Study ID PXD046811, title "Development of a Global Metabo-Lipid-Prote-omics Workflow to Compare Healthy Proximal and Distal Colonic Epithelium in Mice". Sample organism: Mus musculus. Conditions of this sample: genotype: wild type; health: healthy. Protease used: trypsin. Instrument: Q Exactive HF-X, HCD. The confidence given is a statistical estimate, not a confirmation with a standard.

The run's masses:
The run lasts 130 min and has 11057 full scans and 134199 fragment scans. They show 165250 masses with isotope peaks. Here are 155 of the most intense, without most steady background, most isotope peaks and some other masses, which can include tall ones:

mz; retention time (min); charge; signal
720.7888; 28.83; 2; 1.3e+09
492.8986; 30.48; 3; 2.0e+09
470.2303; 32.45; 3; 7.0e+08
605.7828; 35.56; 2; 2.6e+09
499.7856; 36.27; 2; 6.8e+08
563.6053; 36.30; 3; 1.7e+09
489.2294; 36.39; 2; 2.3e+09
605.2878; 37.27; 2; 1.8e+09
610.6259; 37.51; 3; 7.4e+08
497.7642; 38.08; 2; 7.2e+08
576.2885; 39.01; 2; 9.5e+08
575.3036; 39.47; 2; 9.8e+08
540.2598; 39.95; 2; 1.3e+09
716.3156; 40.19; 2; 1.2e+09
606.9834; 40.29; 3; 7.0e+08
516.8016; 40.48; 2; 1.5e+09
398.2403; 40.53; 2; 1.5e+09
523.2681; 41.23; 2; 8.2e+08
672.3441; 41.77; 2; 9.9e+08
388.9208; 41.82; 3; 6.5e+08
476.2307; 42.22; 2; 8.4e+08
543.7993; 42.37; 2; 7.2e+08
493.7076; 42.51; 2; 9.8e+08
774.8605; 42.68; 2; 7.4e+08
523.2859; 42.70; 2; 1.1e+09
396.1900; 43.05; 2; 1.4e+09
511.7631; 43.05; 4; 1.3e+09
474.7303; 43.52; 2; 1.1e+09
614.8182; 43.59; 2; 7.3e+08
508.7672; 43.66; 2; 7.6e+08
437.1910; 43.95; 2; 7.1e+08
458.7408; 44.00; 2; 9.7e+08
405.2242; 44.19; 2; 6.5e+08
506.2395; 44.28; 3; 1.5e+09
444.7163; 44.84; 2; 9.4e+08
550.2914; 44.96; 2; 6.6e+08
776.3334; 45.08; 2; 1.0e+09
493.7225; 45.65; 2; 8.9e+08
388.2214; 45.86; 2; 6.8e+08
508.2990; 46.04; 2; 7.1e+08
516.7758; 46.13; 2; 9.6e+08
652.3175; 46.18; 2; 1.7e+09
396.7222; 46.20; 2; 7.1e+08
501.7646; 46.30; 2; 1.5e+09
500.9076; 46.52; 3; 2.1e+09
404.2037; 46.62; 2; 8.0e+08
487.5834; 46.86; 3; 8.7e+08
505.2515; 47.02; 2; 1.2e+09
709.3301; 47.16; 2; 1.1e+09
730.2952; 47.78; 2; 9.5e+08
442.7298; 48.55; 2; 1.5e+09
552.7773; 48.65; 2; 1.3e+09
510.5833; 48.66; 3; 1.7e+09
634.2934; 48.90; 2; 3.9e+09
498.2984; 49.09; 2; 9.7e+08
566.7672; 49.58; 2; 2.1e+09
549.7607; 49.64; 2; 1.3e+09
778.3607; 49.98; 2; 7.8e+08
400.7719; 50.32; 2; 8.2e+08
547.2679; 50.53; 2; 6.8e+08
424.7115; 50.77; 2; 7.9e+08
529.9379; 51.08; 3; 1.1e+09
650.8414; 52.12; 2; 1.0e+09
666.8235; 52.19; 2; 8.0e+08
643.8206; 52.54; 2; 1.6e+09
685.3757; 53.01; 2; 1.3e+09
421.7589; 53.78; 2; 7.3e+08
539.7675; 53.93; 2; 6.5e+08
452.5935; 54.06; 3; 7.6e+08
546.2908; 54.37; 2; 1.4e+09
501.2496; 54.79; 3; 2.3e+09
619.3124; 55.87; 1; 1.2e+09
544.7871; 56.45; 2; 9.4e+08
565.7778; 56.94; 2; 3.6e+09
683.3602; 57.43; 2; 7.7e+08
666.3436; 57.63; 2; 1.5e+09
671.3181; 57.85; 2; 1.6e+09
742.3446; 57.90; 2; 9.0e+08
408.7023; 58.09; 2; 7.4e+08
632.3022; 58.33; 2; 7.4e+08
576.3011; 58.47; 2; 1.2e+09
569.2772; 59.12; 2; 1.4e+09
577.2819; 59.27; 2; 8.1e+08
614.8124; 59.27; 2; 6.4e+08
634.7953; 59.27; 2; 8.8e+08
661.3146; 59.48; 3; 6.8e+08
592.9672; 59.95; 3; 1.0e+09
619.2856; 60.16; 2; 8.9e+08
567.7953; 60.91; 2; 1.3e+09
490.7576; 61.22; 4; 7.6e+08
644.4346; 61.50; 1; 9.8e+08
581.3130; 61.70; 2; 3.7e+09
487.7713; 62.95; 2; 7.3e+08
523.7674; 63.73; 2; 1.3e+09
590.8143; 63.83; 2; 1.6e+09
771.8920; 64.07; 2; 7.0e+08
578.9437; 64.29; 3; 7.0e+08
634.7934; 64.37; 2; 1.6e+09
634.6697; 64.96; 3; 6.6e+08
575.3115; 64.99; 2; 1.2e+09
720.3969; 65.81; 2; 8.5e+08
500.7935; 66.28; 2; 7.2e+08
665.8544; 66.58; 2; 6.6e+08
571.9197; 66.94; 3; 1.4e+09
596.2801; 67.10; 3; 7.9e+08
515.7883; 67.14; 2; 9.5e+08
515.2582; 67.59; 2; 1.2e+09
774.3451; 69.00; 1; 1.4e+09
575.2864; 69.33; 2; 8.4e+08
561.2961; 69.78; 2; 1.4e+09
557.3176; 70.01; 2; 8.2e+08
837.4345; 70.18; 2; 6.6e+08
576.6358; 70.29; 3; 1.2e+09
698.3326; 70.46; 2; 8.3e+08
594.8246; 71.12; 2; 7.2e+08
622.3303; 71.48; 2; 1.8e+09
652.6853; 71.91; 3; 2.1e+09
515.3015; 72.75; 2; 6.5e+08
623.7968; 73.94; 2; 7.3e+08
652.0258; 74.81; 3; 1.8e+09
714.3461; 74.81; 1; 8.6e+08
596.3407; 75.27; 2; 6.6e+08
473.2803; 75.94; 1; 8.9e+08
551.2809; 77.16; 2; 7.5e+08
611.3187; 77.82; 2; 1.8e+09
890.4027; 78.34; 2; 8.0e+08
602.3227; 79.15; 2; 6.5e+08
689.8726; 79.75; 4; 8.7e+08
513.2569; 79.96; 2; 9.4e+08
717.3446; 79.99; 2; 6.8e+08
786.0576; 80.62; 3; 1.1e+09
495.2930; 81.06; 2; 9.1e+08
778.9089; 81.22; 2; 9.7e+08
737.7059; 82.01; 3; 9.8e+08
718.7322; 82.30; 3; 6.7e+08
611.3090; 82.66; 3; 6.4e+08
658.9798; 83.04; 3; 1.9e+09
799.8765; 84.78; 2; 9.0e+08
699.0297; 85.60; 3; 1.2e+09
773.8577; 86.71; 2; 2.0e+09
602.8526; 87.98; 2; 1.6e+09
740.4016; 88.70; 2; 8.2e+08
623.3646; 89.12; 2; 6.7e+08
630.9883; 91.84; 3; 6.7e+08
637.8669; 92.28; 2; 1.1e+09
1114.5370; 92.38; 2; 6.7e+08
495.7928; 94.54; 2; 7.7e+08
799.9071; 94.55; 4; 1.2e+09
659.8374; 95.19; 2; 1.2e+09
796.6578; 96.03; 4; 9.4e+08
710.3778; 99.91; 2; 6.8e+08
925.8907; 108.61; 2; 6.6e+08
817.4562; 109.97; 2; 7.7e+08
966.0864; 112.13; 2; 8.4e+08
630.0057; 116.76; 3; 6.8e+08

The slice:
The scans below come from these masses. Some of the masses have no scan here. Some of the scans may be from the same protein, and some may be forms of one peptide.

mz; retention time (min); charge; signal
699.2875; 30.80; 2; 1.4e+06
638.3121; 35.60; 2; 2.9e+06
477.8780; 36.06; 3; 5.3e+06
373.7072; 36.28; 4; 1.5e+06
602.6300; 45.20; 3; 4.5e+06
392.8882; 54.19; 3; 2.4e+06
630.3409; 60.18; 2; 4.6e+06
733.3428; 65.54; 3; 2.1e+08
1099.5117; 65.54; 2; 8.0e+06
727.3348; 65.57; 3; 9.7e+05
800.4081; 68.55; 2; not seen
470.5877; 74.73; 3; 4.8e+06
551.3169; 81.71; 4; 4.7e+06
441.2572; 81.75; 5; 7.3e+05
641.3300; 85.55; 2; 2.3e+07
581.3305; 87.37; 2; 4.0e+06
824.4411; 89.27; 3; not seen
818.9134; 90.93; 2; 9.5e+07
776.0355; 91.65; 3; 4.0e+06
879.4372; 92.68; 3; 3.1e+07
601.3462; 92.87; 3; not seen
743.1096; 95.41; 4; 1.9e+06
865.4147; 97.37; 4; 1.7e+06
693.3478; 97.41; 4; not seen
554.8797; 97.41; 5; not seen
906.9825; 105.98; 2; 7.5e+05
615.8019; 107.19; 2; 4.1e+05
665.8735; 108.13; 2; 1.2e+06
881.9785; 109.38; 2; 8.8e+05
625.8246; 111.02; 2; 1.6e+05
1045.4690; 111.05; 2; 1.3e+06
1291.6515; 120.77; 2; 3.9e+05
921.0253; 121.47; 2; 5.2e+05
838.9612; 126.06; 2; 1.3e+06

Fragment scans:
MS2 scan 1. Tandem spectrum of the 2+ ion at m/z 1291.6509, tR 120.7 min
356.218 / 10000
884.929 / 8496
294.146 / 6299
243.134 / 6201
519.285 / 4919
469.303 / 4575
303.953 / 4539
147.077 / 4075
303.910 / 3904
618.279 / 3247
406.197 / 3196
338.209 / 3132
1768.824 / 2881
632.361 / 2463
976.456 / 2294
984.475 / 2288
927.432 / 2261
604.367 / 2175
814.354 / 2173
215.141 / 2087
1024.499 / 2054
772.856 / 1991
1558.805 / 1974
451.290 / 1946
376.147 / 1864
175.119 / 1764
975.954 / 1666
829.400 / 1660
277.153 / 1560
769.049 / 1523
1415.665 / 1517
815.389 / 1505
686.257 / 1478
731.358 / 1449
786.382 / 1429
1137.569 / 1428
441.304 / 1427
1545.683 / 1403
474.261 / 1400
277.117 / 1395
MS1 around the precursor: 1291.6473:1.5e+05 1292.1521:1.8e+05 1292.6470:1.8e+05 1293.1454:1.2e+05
Interpreted peaks: 147.077 [y1] | 294.146 [y2] | 927.432 [y7] | 1024.499 [y8] | 1137.569 [y9] | 975.954 [y16 2+] | 243.134 [b2] | 356.218 [b3] | 469.303 [b4] | 632.361 [b5] | 1558.805 [b13] | 277.117 [y2-NH3] | 338.209 [b3-H2O] | 451.290 [b4-H2O] | 215.141 [a2] | 441.304 [a4] | 604.367 [a5] | 277.153 [int LY] | 376.147 [int PDY] | 406.197 [int YLE] | 618.279 [int PDYLE] | 686.257 [int PC(cam)GQQD] | 731.358 [int PDYLEL] | 976.456 [y16 2+ isotope]
Possible identities:
1) ELLLYPC(cam)GQQDKLPDYLELFQ (fairly confident)

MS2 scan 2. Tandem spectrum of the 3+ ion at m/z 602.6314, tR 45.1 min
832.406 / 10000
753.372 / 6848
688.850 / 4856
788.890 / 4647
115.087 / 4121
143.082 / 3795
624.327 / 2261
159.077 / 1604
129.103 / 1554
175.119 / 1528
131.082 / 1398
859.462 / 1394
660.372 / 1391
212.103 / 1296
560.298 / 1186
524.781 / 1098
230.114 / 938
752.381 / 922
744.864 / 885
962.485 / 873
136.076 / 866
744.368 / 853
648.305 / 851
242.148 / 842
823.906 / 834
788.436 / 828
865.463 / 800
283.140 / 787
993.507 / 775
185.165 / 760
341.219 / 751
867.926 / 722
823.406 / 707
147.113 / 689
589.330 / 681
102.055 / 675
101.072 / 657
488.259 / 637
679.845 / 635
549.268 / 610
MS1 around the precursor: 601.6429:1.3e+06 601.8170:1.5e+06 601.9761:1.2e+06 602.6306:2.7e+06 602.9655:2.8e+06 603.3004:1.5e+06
Interpreted peaks: 175.119 [y1] | 524.781 [y8 2+] | 560.298 [y9 2+] | 624.327 [y10 2+] | 688.850 [y11 2+] | 753.372 [y12 2+] | 788.890 [y13 2+] | 832.406 [y14 2+] | 867.926 [y15 2+] | 143.082 [b2] | 230.114 [b3] | 679.845 [y11-H2O 2+] | 744.368 [y12-H2O 2+] | 744.864 [y12-NH3 2+] | 823.406 [y14-H2O 2+] | 212.103 [b3-H2O] | 283.140 [b4-H2O] | 115.087 [a2] | 131.082 [int AS-CO] | 159.077 [int AS] | 101.072 [immonium Q] | 102.055 [immonium E] | 136.076 [immonium Y] | 823.906 [y14-H2O 2+ isotope]
Possible identities:
1) AASAEEQATIERNPYR (confident)

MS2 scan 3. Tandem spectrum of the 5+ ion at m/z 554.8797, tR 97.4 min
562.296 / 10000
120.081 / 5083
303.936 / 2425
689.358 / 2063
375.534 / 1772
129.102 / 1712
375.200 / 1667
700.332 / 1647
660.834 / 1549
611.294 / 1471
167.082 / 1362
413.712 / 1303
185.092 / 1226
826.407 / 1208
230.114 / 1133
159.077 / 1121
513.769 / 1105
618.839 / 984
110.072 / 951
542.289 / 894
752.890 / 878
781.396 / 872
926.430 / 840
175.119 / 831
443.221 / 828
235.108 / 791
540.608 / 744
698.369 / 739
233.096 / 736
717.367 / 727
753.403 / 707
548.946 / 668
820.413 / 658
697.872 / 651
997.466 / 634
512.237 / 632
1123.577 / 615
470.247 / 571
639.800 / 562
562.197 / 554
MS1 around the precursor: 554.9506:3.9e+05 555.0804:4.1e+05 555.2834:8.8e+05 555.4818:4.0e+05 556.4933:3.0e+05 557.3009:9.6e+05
Interpreted peaks: 175.119 [y1] | 443.221 [y3] | 542.289 [y4] | 689.358 [y5] | 826.407 [y6] | 413.712 [y6 2+] | 470.247 [y7 2+] | 513.769 [y8 2+] | 1123.577 [y9] | 562.296 [y9 2+] | 375.200 [y9 3+] | 618.839 [y10 2+] | 697.872 [y12 2+] | 820.413 [y14-NH3 2+] | 700.332 [b6-H2O] | 926.430 [b8-H2O] | 997.466 [b9-H2O] | 233.096 [a2] | 159.077 [int GT] | 167.082 [int PS-H2O] | 185.092 [int PS] | 512.237 [int PEAVD] | 110.072 [immonium H] | 120.081 [immonium F] | 375.534 [y9 3+ isotope] | 698.369 [y12 2+ isotope]
Possible identities:
1) EMSEKLPEAVDFGTLPSLHFVHMR (fairly confident)

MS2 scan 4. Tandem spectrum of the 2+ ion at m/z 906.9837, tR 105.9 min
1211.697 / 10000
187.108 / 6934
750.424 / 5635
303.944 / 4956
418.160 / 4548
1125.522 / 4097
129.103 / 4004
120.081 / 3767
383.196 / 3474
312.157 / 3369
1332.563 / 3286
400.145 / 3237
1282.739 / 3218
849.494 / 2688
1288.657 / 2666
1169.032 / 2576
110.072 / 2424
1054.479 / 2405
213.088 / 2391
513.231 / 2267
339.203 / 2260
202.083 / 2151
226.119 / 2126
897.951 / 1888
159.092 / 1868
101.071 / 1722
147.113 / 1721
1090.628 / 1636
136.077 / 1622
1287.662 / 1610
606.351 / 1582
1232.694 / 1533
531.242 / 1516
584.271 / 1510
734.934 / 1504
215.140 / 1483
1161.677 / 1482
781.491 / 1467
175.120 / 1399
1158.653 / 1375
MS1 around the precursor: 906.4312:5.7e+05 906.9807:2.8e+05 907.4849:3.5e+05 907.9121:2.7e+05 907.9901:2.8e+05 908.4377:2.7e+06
Interpreted peaks: 147.113 [y1] | 781.491 [y7] | 1211.697 [y10] | 606.351 [y10 2+] | 1282.739 [y11] | 202.083 [b2] | 418.160 [b4] | 531.242 [b5] | 129.103 [y1-H2O] | 400.145 [b4-H2O] | 513.231 [b5-H2O] | 584.271 [b6-H2O] | 110.072 [immonium H] | 120.081 [immonium F] | 159.092 [immonium W]
Possible identities:
1) NSDTIAPWFHGILTLK (fairly confident)

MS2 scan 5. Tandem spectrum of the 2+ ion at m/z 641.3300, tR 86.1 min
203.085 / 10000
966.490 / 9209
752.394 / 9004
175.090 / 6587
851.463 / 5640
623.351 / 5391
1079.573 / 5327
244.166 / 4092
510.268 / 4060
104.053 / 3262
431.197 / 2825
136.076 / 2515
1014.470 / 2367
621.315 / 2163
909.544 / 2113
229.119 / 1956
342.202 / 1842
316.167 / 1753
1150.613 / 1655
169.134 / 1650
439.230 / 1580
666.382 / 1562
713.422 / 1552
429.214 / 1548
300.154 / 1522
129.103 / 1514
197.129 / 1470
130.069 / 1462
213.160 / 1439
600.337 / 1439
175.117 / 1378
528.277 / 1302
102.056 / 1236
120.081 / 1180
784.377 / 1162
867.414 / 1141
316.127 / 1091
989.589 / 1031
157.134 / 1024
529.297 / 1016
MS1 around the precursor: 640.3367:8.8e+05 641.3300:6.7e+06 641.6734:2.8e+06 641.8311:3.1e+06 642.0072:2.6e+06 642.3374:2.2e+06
Interpreted peaks: 175.117 [y1] | 439.230 [y3] | 510.268 [y4] | 623.351 [y5] | 752.394 [y6] | 851.463 [y7] | 966.490 [y8] | 1079.573 [y9] | 1150.613 [y10] | 203.085 [b2] | 316.167 [b3] | 431.197 [b4] | 175.090 [a2] | 229.119 [int LD] | 300.154 [int ALD] | 342.202 [int VEI] | 102.056 [immonium E] | 104.053 [immonium M] | 136.076 [immonium Y]
Possible identities:
1) MALDVEIATYR (confident)

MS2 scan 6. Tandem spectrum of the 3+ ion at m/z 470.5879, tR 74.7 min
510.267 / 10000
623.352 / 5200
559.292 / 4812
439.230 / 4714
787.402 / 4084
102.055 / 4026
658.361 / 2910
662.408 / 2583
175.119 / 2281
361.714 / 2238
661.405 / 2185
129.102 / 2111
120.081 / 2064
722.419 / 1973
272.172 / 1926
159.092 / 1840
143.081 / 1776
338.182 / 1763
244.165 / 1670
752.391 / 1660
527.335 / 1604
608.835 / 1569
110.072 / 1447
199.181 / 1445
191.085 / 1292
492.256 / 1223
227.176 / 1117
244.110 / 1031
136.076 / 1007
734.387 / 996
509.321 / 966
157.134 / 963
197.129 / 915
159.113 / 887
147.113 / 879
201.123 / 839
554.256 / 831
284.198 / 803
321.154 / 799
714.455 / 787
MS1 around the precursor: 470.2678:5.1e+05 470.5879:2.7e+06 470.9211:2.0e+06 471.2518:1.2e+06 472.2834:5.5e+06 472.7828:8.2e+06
Against scan 5, the neutral mass is about 128.10 Da heavier. Shared peaks include scan 5's y1, y3, y4, y5 and y6. Moved by the same mass: scan 5's b4 to 559.292 (b5 here).
Interpreted peaks: 175.119 [y1] | 338.182 [y2] | 439.230 [y3] | 510.267 [y4] | 623.352 [y5] | 752.391 [y6] | 559.292 [b5] | 658.361 [b6] | 787.402 [b7] | 321.154 [y2-NH3] | 492.256 [y4-H2O] | 734.387 [y6-H2O] | 102.055 [immonium E] | 136.076 [immonium Y]
Possible identities:
1) KMALDVEIATYR (confident)

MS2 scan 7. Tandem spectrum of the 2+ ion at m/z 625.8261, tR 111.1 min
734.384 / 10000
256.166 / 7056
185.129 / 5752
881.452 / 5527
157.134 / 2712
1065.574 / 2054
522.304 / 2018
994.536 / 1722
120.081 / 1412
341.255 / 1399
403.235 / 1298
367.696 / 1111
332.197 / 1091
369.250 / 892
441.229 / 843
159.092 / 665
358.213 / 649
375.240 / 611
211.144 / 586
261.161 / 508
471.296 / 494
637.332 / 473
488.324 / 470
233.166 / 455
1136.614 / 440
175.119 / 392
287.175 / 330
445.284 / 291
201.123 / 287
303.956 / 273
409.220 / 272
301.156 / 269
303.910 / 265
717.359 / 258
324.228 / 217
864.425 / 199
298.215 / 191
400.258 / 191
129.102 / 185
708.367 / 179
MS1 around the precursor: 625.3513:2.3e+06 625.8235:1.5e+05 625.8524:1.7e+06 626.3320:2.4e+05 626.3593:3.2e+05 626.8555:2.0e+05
Interpreted peaks: 175.119 [y1] | 409.220 [y3] | 708.367 [y6] | 201.123 [a2] | 120.081 [immonium F]
Possible identities:
1) DLNSLIDAFSR (tentative)
Likely co-fragmented peptide: LAALFPDLFSR/2 at m/z 625.35, with 185.129 [b2] | 256.166 [b3] | 369.250 [b4] | 522.304 [y4] | 637.332 [y5] | 734.384 [y6] | 881.452 [y7] | 994.536 [y8] | 1065.574 [y9] | 1136.614 [y10]

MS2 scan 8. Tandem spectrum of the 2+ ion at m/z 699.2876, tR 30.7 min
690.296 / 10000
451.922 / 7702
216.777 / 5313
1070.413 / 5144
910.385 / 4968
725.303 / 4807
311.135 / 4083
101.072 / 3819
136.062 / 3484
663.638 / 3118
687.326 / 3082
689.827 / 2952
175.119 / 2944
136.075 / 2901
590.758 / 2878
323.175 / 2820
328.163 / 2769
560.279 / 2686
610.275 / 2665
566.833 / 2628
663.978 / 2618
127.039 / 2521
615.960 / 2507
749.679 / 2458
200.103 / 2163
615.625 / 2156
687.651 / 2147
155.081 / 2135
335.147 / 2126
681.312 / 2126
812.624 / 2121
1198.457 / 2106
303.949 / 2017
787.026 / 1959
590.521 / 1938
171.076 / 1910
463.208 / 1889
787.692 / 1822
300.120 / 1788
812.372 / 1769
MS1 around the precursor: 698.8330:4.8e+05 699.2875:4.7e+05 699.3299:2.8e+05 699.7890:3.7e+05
Interpreted peaks: 175.119 [y1] | 335.147 [y2] | 463.208 [y3] | 610.275 [y4] | 725.303 [y5] | 910.385 [y7] | 1070.413 [y8] | 200.103 [b2] | 328.163 [b3] | 311.135 [b3-NH3] | 101.072 [a1]
Possible identities:
1) QAQC(cam)GQDFQC(cam)R (confident)

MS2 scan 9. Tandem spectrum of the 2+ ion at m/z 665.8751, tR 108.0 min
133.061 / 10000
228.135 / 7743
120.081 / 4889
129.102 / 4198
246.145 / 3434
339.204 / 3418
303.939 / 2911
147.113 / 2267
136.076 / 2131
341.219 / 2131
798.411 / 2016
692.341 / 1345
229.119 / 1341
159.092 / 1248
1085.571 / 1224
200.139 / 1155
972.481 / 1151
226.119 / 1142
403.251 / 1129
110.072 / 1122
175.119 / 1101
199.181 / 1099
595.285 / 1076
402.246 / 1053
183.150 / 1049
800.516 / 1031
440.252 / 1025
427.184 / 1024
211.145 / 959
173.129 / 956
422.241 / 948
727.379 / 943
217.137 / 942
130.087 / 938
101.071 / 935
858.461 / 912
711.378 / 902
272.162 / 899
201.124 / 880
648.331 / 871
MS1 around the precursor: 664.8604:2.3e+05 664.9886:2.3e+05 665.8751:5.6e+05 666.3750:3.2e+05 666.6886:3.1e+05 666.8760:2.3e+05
Interpreted peaks: 133.061 [y1] | 246.145 [y2] | 228.135 [b2] | 341.219 [b3] | 229.119 [y2-NH3] | 200.139 [a2] | 183.150 [int LP-CO] | 211.145 [int LP] | 272.162 [int SAL] | 339.204 [int PIQ] | 440.252 [int PIQT] | 101.071 [immonium Q] | 120.081 [immonium F]
Possible identities:
1) INLPIQTFSALN (tentative)

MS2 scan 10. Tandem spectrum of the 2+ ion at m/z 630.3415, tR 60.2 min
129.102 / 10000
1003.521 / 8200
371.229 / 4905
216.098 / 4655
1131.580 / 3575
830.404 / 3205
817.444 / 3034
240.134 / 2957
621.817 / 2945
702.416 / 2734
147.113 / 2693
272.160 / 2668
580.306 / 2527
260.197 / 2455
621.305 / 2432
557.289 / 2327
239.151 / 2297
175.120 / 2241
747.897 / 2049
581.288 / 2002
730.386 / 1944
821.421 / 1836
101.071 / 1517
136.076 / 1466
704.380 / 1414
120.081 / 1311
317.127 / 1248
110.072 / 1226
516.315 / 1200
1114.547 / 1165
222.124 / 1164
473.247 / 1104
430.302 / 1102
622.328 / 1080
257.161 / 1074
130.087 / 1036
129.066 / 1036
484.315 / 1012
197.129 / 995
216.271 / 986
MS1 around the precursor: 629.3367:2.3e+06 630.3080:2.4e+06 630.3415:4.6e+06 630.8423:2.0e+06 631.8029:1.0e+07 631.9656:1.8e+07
Interpreted peaks: 175.120 [y1] | 516.315 [y4] | 702.416 [y6] | 817.444 [y7] | 1003.521 [y8] | 1131.580 [y9] | 257.161 [b2] | 1114.547 [y9-NH3] | 557.289 [y9-H2O 2+] | 239.151 [b2-H2O] | 240.134 [b2-NH3] | 101.071 [immonium Q]
Possible identities:
1) KQWDSVVLER (confident)

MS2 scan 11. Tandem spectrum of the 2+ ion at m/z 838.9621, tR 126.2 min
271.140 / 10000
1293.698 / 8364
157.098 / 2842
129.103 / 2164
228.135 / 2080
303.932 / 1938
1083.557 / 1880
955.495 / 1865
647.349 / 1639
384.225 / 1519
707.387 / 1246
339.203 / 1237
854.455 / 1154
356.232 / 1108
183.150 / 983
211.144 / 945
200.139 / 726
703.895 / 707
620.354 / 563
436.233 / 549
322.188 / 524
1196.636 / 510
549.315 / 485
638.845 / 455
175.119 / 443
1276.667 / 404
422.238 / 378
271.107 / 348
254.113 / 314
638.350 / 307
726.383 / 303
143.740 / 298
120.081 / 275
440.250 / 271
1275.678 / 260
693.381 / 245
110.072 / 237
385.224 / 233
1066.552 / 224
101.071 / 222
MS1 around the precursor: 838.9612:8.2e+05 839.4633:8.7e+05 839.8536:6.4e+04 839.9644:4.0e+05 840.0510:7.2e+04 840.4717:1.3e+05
Interpreted peaks: 175.119 [y1] | 322.188 [y2] | 436.233 [y3] | 549.315 [y4] | 620.354 [y5] | 707.387 [y6] | 854.455 [y7] | 955.495 [y8] | 1083.557 [y9] | 1196.636 [y10] | 1293.698 [y11] | 647.349 [y11 2+] | 703.895 [y12 2+] | 157.098 [b1] | 271.140 [b2] | 384.225 [b3] | 1275.678 [y11-H2O] | 1276.667 [y11-NH3] | 638.350 [y11-H2O 2+] | 638.845 [y11-NH3 2+] | 254.113 [b2-NH3] | 129.103 [a1] | 356.232 [a3] | 183.150 [int LP-CO] | 200.139 [int NL-CO] | 211.144 [int LP] | 228.135 [int NL] | 339.203 [int PIQ] | 440.250 [int PIQT] | 101.071 [immonium Q] | 120.081 [immonium F]
Possible identities:
1) (carb)-INLPIQTFSALNFR (fairly confident)

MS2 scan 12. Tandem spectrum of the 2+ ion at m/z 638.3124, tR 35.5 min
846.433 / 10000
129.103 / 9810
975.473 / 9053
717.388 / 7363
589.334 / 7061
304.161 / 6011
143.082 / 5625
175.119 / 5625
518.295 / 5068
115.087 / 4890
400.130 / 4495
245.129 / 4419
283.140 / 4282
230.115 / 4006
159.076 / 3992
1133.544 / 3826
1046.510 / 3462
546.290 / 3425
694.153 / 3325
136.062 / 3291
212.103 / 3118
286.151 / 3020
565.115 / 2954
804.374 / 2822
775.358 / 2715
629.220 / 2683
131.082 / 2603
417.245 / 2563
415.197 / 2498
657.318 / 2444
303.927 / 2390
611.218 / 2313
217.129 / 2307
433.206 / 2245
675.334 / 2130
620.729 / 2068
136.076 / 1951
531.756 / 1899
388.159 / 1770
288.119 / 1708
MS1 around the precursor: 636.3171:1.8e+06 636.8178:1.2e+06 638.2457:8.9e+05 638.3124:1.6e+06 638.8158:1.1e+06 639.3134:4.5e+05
Against scan 2, the neutral mass is about 530.26 Da lighter. Recurring here: that scan's b2, b3 and y1.
Interpreted peaks: 175.119 [y1] | 304.161 [y2] | 417.245 [y3] | 518.295 [y4] | 589.334 [y5] | 717.388 [y6] | 846.433 [y7] | 975.473 [y8] | 1046.510 [y9] | 1133.544 [y10] | 143.082 [b2] | 230.115 [b3] | 286.151 [y2-H2O] | 212.103 [b3-H2O] | 283.140 [b4-H2O] | 115.087 [a2] | 131.082 [int AS-CO] | 159.076 [int AS] | 288.119 [int SAE]
Possible identities:
1) AASAEEQATIER (confident)

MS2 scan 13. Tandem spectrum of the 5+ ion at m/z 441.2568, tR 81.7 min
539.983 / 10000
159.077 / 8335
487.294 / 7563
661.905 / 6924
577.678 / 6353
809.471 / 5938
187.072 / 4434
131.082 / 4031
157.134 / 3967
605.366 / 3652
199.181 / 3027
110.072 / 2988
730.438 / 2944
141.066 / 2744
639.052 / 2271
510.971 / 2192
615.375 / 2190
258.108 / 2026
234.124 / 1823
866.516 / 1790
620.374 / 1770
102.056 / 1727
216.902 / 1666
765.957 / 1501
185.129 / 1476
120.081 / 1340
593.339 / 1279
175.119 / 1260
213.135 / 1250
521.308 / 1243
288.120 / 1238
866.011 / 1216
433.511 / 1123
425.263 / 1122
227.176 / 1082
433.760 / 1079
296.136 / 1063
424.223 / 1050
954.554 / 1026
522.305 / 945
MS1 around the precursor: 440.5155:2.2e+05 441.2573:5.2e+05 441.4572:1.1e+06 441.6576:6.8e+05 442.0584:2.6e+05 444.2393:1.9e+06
Interpreted peaks: 175.119 [y1] | 425.263 [y3] | 213.135 [y3 2+] | 954.554 [y8] | 605.366 [y10 2+] | 661.905 [y11 2+] | 730.438 [y12 2+] | 487.294 [y12 3+] | 765.957 [y13 2+] | 510.971 [y13 3+] | 809.471 [y14 2+] | 539.983 [y14 3+] | 866.011 [y15 2+] | 577.678 [y15 3+] | 615.375 [y16 3+] | 639.052 [y17 3+] | 159.077 [b2] | 288.120 [b3] | 593.339 [b17 3+] | 141.066 [b2-H2O] | 131.082 [a2] | 157.134 [int AL-CO] | 185.129 [int AL] | 187.072 [int GE] | 199.181 [int LI-CO] | 227.176 [int LI] | 258.108 [int GEA] | 296.136 [int SAH] | 102.056 [immonium E] | 110.072 [immonium H] | 866.516 [y15 2+ isotope]
Possible identities:
1) TGEALISAHLVRPYVGIHLR (confident)

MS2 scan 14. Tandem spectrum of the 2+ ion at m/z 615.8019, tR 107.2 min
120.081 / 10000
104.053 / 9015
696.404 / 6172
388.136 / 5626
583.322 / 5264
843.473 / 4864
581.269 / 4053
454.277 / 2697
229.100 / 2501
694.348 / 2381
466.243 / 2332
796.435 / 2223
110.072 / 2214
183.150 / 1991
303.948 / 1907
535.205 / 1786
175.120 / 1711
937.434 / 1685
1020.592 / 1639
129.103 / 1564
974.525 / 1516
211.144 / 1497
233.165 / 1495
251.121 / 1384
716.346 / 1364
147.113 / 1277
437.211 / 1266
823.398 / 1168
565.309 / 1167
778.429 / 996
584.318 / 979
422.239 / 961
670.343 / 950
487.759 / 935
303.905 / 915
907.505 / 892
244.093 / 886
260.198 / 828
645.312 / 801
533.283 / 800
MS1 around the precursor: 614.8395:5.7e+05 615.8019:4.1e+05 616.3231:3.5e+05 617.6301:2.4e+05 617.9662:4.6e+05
Interpreted peaks: 147.113 [y1] | 260.198 [y2] | 454.277 [y4] | 583.322 [y5] | 696.404 [y6] | 843.473 [y7] | 422.239 [y7 2+] | 974.525 [y8] | 487.759 [y8 2+] | 388.136 [b3] | 535.205 [b4] | 129.103 [y1-H2O] | 565.309 [y5-H2O] | 229.100 [a2] | 437.211 [int LEGH] | 104.053 [immonium M] | 110.072 [immonium H] | 120.081 [immonium F]
Possible identities:
1) C(pyrocam)IMFLEGHLK (leaning)

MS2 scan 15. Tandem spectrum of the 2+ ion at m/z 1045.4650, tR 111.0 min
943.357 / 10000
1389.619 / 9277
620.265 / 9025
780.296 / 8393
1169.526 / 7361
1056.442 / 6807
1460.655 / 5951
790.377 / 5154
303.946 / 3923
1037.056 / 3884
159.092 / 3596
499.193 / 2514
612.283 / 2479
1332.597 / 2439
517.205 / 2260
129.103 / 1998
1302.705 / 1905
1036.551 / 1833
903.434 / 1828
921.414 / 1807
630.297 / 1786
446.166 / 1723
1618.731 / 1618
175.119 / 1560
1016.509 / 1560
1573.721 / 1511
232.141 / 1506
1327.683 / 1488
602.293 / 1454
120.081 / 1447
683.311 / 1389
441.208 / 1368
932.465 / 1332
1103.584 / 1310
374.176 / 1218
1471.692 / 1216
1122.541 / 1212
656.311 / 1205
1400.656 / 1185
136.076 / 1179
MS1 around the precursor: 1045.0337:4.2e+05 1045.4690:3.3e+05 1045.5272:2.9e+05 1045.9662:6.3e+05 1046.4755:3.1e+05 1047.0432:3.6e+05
Interpreted peaks: 175.119 [y1] | 232.141 [y2] | 620.265 [y5] | 780.296 [y6] | 943.357 [y7] | 1056.442 [y8] | 1169.526 [y9] | 1332.597 [y10] | 1389.619 [y11] | 1460.655 [y12] | 1573.721 [y13] | 517.205 [b5] | 630.297 [b6] | 921.414 [b9] | 499.193 [b5-H2O] | 612.283 [b6-H2O] | 683.311 [b7-H2O] | 602.293 [a6] | 446.166 [int GSWD] | 136.076 [immonium Y] | 159.092 [immonium W]
Possible identities:
1) AGSWDLAGYLLYC(cam)PC(cam)MGR (confident)

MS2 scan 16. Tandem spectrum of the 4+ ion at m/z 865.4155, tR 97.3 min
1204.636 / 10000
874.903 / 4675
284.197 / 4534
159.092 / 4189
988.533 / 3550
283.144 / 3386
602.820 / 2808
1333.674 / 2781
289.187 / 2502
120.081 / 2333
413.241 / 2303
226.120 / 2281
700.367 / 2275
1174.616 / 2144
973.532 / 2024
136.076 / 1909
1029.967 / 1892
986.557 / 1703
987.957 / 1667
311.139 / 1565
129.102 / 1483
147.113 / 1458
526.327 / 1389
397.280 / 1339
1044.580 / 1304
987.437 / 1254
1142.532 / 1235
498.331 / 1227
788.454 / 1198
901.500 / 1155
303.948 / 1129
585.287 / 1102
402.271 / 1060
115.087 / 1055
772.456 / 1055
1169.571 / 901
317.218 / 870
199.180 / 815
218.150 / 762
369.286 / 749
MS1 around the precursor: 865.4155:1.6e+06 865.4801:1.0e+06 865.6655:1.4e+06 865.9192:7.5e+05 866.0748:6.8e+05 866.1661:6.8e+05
Interpreted peaks: 147.113 [y1] | 218.150 [y2] | 289.187 [y3] | 402.271 [y4] | 772.456 [y7] | 901.500 [y8] | 988.533 [y9] | 1174.616 [y10] | 700.367 [y12 2+] | 311.139 [b2] | 1029.967 [b17 2+] | 1142.532 [b19 2+] | 129.102 [y1-H2O] | 498.331 [y5-NH3] | 283.144 [a2] | 226.120 [int PQ] | 120.081 [immonium F] | 136.076 [immonium Y] | 159.092 [immonium W]
Possible identities:
1) FYPPKVEMFFKDDANNDPQWSEEQLIAAK with an M+1 precursor (fairly confident)

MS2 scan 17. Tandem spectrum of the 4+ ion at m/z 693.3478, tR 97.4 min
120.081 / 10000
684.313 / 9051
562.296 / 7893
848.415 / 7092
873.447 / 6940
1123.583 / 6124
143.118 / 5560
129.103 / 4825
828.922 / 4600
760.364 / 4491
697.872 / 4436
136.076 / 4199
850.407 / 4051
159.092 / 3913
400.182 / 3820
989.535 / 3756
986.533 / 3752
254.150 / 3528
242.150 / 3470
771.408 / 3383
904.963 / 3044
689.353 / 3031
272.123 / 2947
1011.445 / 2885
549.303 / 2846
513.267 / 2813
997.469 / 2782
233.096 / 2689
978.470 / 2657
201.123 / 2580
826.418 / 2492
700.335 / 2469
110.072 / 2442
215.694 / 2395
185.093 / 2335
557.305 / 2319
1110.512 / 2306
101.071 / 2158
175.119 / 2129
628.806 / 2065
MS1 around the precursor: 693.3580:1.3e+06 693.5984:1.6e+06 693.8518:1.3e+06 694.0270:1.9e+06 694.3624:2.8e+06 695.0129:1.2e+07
Same neutral mass as scan 3, at another charge and at about the same time. Shared peaks include scan 3's y1, y5, y6, y9, y9 2+ and y12 2+.
Interpreted peaks: 175.119 [y1] | 689.353 [y5] | 826.418 [y6] | 1123.583 [y9] | 562.296 [y9 2+] | 697.872 [y12 2+] | 771.408 [y13 2+] | 828.922 [y14 2+] | 904.963 [y16-H2O 2+] | 700.335 [b6-H2O] | 997.469 [b9-H2O] | 233.096 [a2] | 110.072 [immonium H] | 120.081 [immonium F]
Possible identities:
1) EMSEKLPEAVDFGTLPSLHFVHMR (fairly confident)

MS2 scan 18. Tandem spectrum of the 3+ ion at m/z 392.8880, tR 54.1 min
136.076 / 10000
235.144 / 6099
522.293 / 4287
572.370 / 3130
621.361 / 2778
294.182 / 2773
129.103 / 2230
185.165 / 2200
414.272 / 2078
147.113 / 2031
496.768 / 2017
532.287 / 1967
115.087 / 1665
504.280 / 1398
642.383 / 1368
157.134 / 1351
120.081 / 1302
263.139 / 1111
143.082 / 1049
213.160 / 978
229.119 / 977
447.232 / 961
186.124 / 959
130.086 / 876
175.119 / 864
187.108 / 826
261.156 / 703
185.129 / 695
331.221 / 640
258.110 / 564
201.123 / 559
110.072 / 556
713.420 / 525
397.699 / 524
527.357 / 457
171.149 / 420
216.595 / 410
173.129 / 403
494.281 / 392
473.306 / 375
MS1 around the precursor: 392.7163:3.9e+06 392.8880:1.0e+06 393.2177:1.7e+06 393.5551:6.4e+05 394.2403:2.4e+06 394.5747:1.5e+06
Interpreted peaks: 175.119 [y1] | 331.221 [y2] | 397.699 [y6 2+] | 447.232 [y7 2+] | 496.768 [y8 2+] | 532.287 [y9 2+] | 185.129 [b2] | 157.134 [a2] | 120.081 [immonium F]
Possible identities:
1) LAVVSNFDRR (confident)
Likely co-fragmented peptide: AADIPGLK/2 at m/z 392.73, with 143.082 [b2] | 147.113 [y1] | 258.110 [b3] | 414.272 [y4] | 527.357 [y5] | 642.383 [y6] | 713.420 [y7]

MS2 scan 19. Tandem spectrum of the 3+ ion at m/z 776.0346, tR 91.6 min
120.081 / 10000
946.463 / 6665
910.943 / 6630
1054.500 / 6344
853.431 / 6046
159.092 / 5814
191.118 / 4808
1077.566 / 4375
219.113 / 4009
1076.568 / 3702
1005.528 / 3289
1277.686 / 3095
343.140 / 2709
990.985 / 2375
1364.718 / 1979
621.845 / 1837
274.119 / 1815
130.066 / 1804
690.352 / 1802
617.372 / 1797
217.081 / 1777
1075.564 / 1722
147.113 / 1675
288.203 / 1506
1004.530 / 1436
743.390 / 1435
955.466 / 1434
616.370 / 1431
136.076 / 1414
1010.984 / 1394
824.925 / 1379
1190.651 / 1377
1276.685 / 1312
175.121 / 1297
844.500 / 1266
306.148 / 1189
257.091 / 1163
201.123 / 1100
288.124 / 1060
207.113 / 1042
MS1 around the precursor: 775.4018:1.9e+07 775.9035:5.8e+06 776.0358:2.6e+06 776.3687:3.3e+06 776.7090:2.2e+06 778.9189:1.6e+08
Interpreted peaks: 175.121 [y1] | 288.203 [y2] | 621.845 [y10 2+] | 743.390 [y12 2+] | 824.925 [y13 2+] | 853.431 [y14 2+] | 910.943 [y15 2+] | 946.463 [y16 2+] | 1010.984 [y17 2+] | 1054.500 [y18 2+] | 219.113 [b2] | 306.148 [b3] | 191.118 [a2] | 217.081 [int SE] | 120.081 [immonium F] | 136.076 [immonium Y]
Possible identities:
1) FASEAN(deam)GYQDNIARLEEEIR (confident)

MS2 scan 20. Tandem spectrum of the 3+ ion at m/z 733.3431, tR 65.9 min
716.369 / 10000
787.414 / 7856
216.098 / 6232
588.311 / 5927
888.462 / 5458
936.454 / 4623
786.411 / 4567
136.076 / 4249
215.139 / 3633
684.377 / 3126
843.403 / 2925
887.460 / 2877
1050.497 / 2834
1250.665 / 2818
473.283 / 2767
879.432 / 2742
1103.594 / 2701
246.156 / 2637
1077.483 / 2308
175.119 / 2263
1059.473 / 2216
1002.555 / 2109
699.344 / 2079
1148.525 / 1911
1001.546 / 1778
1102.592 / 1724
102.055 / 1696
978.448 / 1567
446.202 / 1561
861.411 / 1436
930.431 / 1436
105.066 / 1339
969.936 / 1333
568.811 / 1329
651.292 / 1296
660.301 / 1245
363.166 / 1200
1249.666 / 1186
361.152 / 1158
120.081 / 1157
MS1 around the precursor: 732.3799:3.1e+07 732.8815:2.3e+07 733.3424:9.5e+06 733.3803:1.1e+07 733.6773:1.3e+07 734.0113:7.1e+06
Interpreted peaks: 175.119 [y1] | 246.156 [y2] | 473.283 [y4] | 588.311 [y5] | 716.369 [y6] | 879.432 [y7] | 936.454 [y8] | 1050.497 [y9] | 978.448 [y17 2+] | 861.411 [b7] | 1077.483 [b9] | 1148.525 [b10] | 660.301 [b12 2+] | 699.344 [y6-NH3] | 969.936 [y17-NH3 2+] | 843.403 [b7-H2O] | 930.431 [b8-H2O] | 1059.473 [b9-H2O] | 651.292 [b12-H2O 2+] | 102.055 [a1] | 215.139 [a2] | 120.081 [immonium F] | 136.076 [immonium Y]
Possible identities:
1) ELEDRFASEANGYQDNIAR (confident)

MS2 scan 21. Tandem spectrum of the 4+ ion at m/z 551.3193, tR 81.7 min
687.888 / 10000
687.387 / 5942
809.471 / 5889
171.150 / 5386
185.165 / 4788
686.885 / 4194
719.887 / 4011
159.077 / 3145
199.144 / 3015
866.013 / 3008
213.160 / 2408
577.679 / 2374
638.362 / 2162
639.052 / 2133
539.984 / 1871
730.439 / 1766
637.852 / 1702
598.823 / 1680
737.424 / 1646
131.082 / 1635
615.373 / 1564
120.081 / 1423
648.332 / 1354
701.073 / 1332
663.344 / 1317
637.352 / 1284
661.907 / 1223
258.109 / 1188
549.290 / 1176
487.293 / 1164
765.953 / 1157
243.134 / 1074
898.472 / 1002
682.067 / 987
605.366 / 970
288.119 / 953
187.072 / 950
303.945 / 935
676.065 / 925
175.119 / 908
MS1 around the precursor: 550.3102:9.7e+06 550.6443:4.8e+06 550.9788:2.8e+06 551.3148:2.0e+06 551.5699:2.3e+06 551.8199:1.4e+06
The same neutral mass as scan 13, in a different charge state and at about the same time. Shared peaks include that scan's y12 3+, y13 2+, y14 2+, y14 3+, y15 2+, y15 3+, y16 3+ and y17 3+.
Interpreted peaks: 175.119 [y1] | 605.366 [y10 2+] | 661.907 [y11 2+] | 730.439 [y12 2+] | 487.293 [y12 3+] | 765.953 [y13 2+] | 809.471 [y14 2+] | 539.984 [y14 3+] | 866.013 [y15 2+] | 577.679 [y15 3+] | 615.373 [y16 3+] | 639.052 [y17 3+] | 682.067 [y18 3+] | 701.073 [y19 3+] | 159.077 [b2] | 288.119 [b3] | 131.082 [a2] | 258.109 [int GEA]
Possible identities:
1) TGEALISAHLVRPYVGIHLR (confident)

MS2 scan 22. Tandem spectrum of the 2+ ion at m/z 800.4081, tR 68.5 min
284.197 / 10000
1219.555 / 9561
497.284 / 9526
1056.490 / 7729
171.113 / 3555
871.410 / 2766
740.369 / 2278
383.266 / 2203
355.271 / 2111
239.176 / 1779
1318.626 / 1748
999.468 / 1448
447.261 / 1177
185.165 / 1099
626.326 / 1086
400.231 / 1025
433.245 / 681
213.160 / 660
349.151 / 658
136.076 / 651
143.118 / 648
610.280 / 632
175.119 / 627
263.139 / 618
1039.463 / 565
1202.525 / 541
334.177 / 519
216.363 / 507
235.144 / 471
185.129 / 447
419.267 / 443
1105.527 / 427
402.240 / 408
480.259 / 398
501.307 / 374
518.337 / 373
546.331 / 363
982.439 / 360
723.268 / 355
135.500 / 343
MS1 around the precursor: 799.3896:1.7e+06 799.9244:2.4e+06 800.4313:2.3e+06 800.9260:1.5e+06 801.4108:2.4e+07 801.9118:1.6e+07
Interpreted peaks: none made
Possible identities: unknown

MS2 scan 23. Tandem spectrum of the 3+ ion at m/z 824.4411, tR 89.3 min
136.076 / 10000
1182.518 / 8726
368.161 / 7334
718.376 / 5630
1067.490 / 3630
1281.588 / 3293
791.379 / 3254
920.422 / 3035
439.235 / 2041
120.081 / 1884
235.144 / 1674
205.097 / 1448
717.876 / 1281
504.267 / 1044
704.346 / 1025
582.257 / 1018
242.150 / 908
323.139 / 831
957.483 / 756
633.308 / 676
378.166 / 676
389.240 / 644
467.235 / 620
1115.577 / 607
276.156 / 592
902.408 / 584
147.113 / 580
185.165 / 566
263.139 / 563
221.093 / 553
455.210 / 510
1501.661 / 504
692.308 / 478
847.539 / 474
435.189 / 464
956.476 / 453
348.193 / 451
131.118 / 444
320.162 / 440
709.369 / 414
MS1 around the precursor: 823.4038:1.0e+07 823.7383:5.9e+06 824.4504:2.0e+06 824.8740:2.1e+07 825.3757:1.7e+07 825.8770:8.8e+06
Interpreted peaks: 147.113 [y1] | 692.308 [y12 2+] | 1115.577 [y20 2+] | 242.150 [b2] | 455.210 [y8-H2O 2+]
Possible identities:
1) IQPLKLPQGLPTEETMSSTC(cam)LK (tentative)

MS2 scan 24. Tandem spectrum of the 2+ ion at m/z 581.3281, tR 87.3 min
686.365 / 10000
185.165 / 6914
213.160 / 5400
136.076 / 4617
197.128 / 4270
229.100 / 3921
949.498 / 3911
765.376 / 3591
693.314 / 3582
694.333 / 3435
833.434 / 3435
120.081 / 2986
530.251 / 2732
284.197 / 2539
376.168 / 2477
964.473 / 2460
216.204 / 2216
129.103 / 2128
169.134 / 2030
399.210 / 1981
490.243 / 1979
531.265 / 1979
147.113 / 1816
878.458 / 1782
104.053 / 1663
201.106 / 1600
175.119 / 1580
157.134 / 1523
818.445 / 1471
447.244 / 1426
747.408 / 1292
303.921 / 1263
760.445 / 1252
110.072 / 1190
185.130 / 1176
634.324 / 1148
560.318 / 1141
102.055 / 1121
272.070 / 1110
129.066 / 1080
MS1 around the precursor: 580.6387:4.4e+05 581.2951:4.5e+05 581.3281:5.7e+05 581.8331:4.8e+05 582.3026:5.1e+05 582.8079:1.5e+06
Interpreted peaks: 147.113 [y1] | 490.243 [y4] | 694.333 [y6] | 765.376 [y7] | 878.458 [y8] | 949.498 [y9] | 213.160 [b2] | 284.197 [b3] | 129.103 [y1-H2O] | 185.165 [a2] | 102.055 [immonium E] | 120.081 [immonium F]
Possible identities:
1) VLALAGFDVEK (confident)

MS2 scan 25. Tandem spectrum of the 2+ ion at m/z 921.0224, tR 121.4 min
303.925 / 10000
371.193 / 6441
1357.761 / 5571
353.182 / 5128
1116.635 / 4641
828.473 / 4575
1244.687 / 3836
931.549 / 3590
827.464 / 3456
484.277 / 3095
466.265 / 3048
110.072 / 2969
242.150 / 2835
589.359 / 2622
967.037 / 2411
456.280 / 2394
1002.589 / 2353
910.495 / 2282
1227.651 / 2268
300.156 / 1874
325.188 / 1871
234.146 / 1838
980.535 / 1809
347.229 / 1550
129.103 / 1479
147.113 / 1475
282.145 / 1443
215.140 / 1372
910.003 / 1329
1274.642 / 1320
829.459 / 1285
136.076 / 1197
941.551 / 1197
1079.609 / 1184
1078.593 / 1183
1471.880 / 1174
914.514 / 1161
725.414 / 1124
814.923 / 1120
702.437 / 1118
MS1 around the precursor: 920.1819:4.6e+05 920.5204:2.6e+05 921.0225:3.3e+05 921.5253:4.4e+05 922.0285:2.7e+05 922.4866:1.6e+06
Interpreted peaks: 147.113 [y1] | 234.146 [y2] | 347.229 [y3] | 589.359 [y5] | 702.437 [y6] | 931.549 [y9] | 1002.589 [y10] | 1116.635 [y11] | 1244.687 [y12] | 1357.761 [y13] | 300.156 [b3] | 371.193 [b4] | 484.277 [b5] | 725.414 [b7] | 910.495 [b9] | 129.103 [y1-H2O] | 914.514 [y9-NH3] | 1227.651 [y12-NH3] | 282.145 [b3-H2O] | 353.182 [b4-H2O] | 466.265 [b5-H2O] | 215.140 [a2] | 456.280 [a5] | 242.150 [int LQ]
Possible identities:
1) EIGAILQNAGTAILELSK (confident)

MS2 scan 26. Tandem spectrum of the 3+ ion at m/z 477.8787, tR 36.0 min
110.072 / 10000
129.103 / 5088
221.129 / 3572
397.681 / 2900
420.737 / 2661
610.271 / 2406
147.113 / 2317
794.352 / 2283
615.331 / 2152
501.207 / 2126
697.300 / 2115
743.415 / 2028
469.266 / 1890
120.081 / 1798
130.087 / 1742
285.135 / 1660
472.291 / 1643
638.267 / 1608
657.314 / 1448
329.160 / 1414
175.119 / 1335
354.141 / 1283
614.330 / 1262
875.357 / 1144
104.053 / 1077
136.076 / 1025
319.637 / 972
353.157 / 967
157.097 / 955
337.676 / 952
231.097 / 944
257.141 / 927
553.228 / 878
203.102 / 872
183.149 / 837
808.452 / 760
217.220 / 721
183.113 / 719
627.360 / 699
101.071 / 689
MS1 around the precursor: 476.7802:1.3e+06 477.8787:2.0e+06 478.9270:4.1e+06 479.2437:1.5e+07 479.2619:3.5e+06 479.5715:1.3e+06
Interpreted peaks: 147.113 [y1] | 610.271 [y5] | 697.300 [y6] | 794.352 [y7] | 397.681 [y7 2+] | 285.135 [b2] | 501.207 [b4] | 638.267 [b5] | 319.637 [b5 2+] | 129.103 [y1-H2O] | 130.087 [y1-NH3] | 257.141 [a2] | 354.141 [int SEH] | 104.053 [immonium M] | 110.072 [immonium H] | 120.081 [immonium F]
Possible identities:
1) HFSEHPSMSNMK (confident)

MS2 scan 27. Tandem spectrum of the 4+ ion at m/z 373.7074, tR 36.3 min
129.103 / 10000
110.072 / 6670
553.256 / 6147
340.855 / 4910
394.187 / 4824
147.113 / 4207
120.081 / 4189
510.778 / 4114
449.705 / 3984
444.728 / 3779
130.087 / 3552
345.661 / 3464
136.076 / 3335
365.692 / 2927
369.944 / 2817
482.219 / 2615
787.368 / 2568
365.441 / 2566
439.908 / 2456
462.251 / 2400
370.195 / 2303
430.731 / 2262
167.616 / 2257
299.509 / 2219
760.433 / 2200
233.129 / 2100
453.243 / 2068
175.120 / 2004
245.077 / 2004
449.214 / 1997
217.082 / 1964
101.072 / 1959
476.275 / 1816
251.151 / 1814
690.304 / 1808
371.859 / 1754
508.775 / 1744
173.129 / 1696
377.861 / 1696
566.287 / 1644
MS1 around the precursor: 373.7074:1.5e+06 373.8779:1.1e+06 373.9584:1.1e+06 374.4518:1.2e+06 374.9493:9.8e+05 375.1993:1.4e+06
Interpreted peaks: 147.113 [y1] | 476.275 [y4] | 444.728 [b6 2+] | 508.775 [b7 2+] | 566.287 [b8 2+] | 377.861 [b8 3+] | 129.103 [y1-H2O] | 130.087 [y1-NH3] | 136.076 [immonium Y]
Possible identities:
1) RRPYWEKDTIK (fairly confident)

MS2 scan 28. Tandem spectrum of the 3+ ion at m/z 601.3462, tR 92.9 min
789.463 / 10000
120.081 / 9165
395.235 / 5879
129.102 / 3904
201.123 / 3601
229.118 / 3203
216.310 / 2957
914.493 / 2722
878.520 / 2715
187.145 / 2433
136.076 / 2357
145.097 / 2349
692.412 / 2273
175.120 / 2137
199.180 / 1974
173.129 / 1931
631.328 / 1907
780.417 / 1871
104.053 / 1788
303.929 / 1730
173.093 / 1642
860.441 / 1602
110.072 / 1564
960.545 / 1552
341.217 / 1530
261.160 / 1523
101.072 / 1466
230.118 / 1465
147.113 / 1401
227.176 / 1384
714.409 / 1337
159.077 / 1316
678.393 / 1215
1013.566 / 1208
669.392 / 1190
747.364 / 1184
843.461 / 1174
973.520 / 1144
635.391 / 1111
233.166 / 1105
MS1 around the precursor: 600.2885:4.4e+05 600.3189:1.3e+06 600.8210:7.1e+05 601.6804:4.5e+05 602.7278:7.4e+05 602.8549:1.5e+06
Interpreted peaks: 175.120 [y1] | 635.391 [y5] | 692.412 [y6] | 789.463 [y7] | 395.235 [y7 2+] | 669.392 [b6] | 914.493 [b9] | 1013.566 [b10] | 120.081 [immonium F]
Possible identities:
1) KANELLSTGVPGSFLIR (fairly confident)

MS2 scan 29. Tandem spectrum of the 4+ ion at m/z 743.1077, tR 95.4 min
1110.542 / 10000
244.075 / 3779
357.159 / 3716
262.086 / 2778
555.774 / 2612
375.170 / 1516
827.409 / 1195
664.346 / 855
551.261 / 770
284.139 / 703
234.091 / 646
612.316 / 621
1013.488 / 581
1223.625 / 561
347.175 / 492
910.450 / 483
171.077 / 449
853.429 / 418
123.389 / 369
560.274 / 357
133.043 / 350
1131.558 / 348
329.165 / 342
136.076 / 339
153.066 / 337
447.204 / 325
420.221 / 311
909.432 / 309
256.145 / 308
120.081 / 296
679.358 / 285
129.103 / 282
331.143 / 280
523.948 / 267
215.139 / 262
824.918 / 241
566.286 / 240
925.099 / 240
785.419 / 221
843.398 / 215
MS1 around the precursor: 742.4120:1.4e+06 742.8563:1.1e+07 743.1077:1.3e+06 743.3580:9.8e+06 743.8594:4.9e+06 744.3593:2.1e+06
Interpreted peaks: 679.358 [y11 2+] | 824.918 [y13 2+] | 853.429 [y14 2+] | 910.450 [y15 2+] | 329.165 [y5-H2O 2+] | 843.398 [b7-H2O] | 215.139 [a2] | 120.081 [immonium F] | 136.076 [immonium Y]
Possible identities:
1) ELEDRFASEANGYQDNIARLEEEIR with an M+2 precursor (tentative)
2) ELEDRFASEAN(deam)GYQDNIARLEEEIR with an M+1 precursor (doubtful)
Either deamidation, or the instrument picked a heavier isotope.

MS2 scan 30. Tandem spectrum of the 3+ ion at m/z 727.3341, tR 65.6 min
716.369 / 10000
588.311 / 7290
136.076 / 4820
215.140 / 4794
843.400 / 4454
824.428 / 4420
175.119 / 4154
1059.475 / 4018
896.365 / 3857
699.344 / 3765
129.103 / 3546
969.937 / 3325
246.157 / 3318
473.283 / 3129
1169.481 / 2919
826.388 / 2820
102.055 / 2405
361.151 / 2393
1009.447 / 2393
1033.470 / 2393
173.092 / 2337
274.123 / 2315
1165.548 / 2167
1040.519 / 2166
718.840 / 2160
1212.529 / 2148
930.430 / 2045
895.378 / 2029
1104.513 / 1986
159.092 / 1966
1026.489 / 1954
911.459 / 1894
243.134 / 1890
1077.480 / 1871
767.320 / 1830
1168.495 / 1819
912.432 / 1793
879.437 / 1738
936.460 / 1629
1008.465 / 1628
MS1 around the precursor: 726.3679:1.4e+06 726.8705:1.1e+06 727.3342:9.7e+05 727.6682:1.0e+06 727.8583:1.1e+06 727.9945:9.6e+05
Interpreted peaks: 175.119 [y1] | 246.157 [y2] | 473.283 [y4] | 588.311 [y5] | 716.369 [y6] | 879.437 [y7] | 936.460 [y8] | 243.134 [b2] | 843.400 [b7] | 930.430 [b8] | 1059.475 [b9] | 699.344 [y6-NH3] | 1033.470 [y9-NH3] | 1104.513 [y10-NH3] | 102.055 [a1] | 215.140 [a2] | 136.076 [immonium Y]
Possible identities:
1) ELED(-h2o)RFASEANGYQDNIAR (tentative)
2) ELE(-h2o)DRFASEANGYQDNIAR (doubtful)
3) ELEDRFAS(-h2o)EANGYQDNIAR (doubtful)
Positional isomers that this scan does not fully resolve.

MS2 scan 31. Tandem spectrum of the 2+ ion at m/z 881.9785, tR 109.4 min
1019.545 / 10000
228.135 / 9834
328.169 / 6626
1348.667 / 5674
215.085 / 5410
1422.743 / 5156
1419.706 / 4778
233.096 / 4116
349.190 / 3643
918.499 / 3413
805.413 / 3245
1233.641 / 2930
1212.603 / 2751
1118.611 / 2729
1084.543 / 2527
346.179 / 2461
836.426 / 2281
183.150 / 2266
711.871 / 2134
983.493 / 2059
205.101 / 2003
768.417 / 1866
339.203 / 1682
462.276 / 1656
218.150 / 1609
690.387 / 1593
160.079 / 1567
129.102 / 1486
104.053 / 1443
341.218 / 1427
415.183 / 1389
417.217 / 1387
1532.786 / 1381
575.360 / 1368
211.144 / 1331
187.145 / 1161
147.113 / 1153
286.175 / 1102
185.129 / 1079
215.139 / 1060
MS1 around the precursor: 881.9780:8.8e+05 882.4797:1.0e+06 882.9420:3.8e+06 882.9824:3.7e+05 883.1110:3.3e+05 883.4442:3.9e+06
Interpreted peaks: 836.426 [y7] | 983.493 [y8] | 1084.543 [y9] | 1212.603 [y10] | 1422.743 [y12] | 711.871 [y12 2+] | 768.417 [y13 2+] | 228.135 [b2] | 341.218 [b3] | 339.203 [int PIQ]
Possible identities:
1) INLPIQTFSALNFRE (fairly confident)

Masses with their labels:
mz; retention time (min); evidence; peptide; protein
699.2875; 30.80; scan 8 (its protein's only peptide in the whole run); QAQC(cam)GQDFQC(cam)R; C8a (rests on one peptide)
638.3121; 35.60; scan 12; AASAEEQATIER; Mrps7
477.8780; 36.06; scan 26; HFSEHPSMSNMK; Htatsf1
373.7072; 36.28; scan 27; RRPYWEKDTIK; Mrpl30
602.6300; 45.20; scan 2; AASAEEQATIERNPYR; Mrps7
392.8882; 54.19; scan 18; LAVVSNFDRR; Hdhd3
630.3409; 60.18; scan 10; KQWDSVVLER; Pelo
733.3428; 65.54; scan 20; ELEDRFASEANGYQDNIAR; Des
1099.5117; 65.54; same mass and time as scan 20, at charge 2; ELEDRFASEANGYQDNIAR; Des
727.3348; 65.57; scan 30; ELED(-h2o)RFASEANGYQDNIAR (site uncertain); Des
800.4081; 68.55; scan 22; unassigned; -
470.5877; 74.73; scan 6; KMALDVEIATYR; Des
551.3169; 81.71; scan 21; TGEALISAHLVRPYVGIHLR; Pofut1
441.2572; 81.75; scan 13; TGEALISAHLVRPYVGIHLR; Pofut1
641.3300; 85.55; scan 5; MALDVEIATYR; Des
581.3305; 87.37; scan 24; VLALAGFDVEK; Lzic
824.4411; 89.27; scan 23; IQPLKLPQGLPTEETMSSTC(cam)LK (uncertain); Mrpl30, if the peptide is right
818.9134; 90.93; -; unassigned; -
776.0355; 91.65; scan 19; FASEAN(deam)GYQDNIARLEEEIR; Des
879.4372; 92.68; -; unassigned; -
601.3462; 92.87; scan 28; KANELLSTGVPGSFLIR; Sh2d4a
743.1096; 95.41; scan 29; ELEDRFASEANGYQDNIARLEEEIR with an M+2 precursor (uncertain); Des, if the peptide is right
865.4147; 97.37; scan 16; FYPPKVEMFFKDDANNDPQWSEEQLIAAK with an M+1 precursor; Paics
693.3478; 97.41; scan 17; EMSEKLPEAVDFGTLPSLHFVHMR; Grsf1
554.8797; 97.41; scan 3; EMSEKLPEAVDFGTLPSLHFVHMR; Grsf1
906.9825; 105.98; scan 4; NSDTIAPWFHGILTLK; Sh2d4a
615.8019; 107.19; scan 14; C(pyrocam)IMFLEGHLK (uncertain); Prpf4, if the peptide is right
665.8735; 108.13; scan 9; INLPIQTFSALN (uncertain); Des, if the peptide is right
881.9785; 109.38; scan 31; INLPIQTFSALNFRE; Des
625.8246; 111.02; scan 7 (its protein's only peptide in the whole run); DLNSLIDAFSR (uncertain); Clca3a1, if the peptide is right (rests on one peptide)
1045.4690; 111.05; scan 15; AGSWDLAGYLLYC(cam)PC(cam)MGR; Pofut1
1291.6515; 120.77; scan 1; ELLLYPC(cam)GQQDKLPDYLELFQ; Sh2d4a
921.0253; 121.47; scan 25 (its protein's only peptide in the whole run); EIGAILQNAGTAILELSK; Med11 (rests on one peptide)
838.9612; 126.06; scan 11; (carb)-INLPIQTFSALNFR; Des

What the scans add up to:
- Scans 1, 4 and 28: 3 peptides of SH2 domain-containing protein 4A (Sh2d4a, Q9D7V1). These scans cover residues 308-340 and 401-421 of its 421 residues.
- Scans 2 and 12: 2 peptides of Small ribosomal subunit protein uS7m (Mrps7, Q80X85). These scans cover residues 128-143 of its 242 residues.
- Scans 5, 6, 11, 19, 20, 30 and 31: 6 peptides of Desmin (Des, P31001). These scans cover residues 350-374, 394-405 and 415-429 of its 469 residues. Scans 9 and 29 may belong here too.
- Scans 13, 15 and 21: 2 peptides of GDP-fucose protein O-fucosyltransferase 1 (Pofut1, Q91ZW2). These scans cover residues 31-48 and 226-245 of its 393 residues.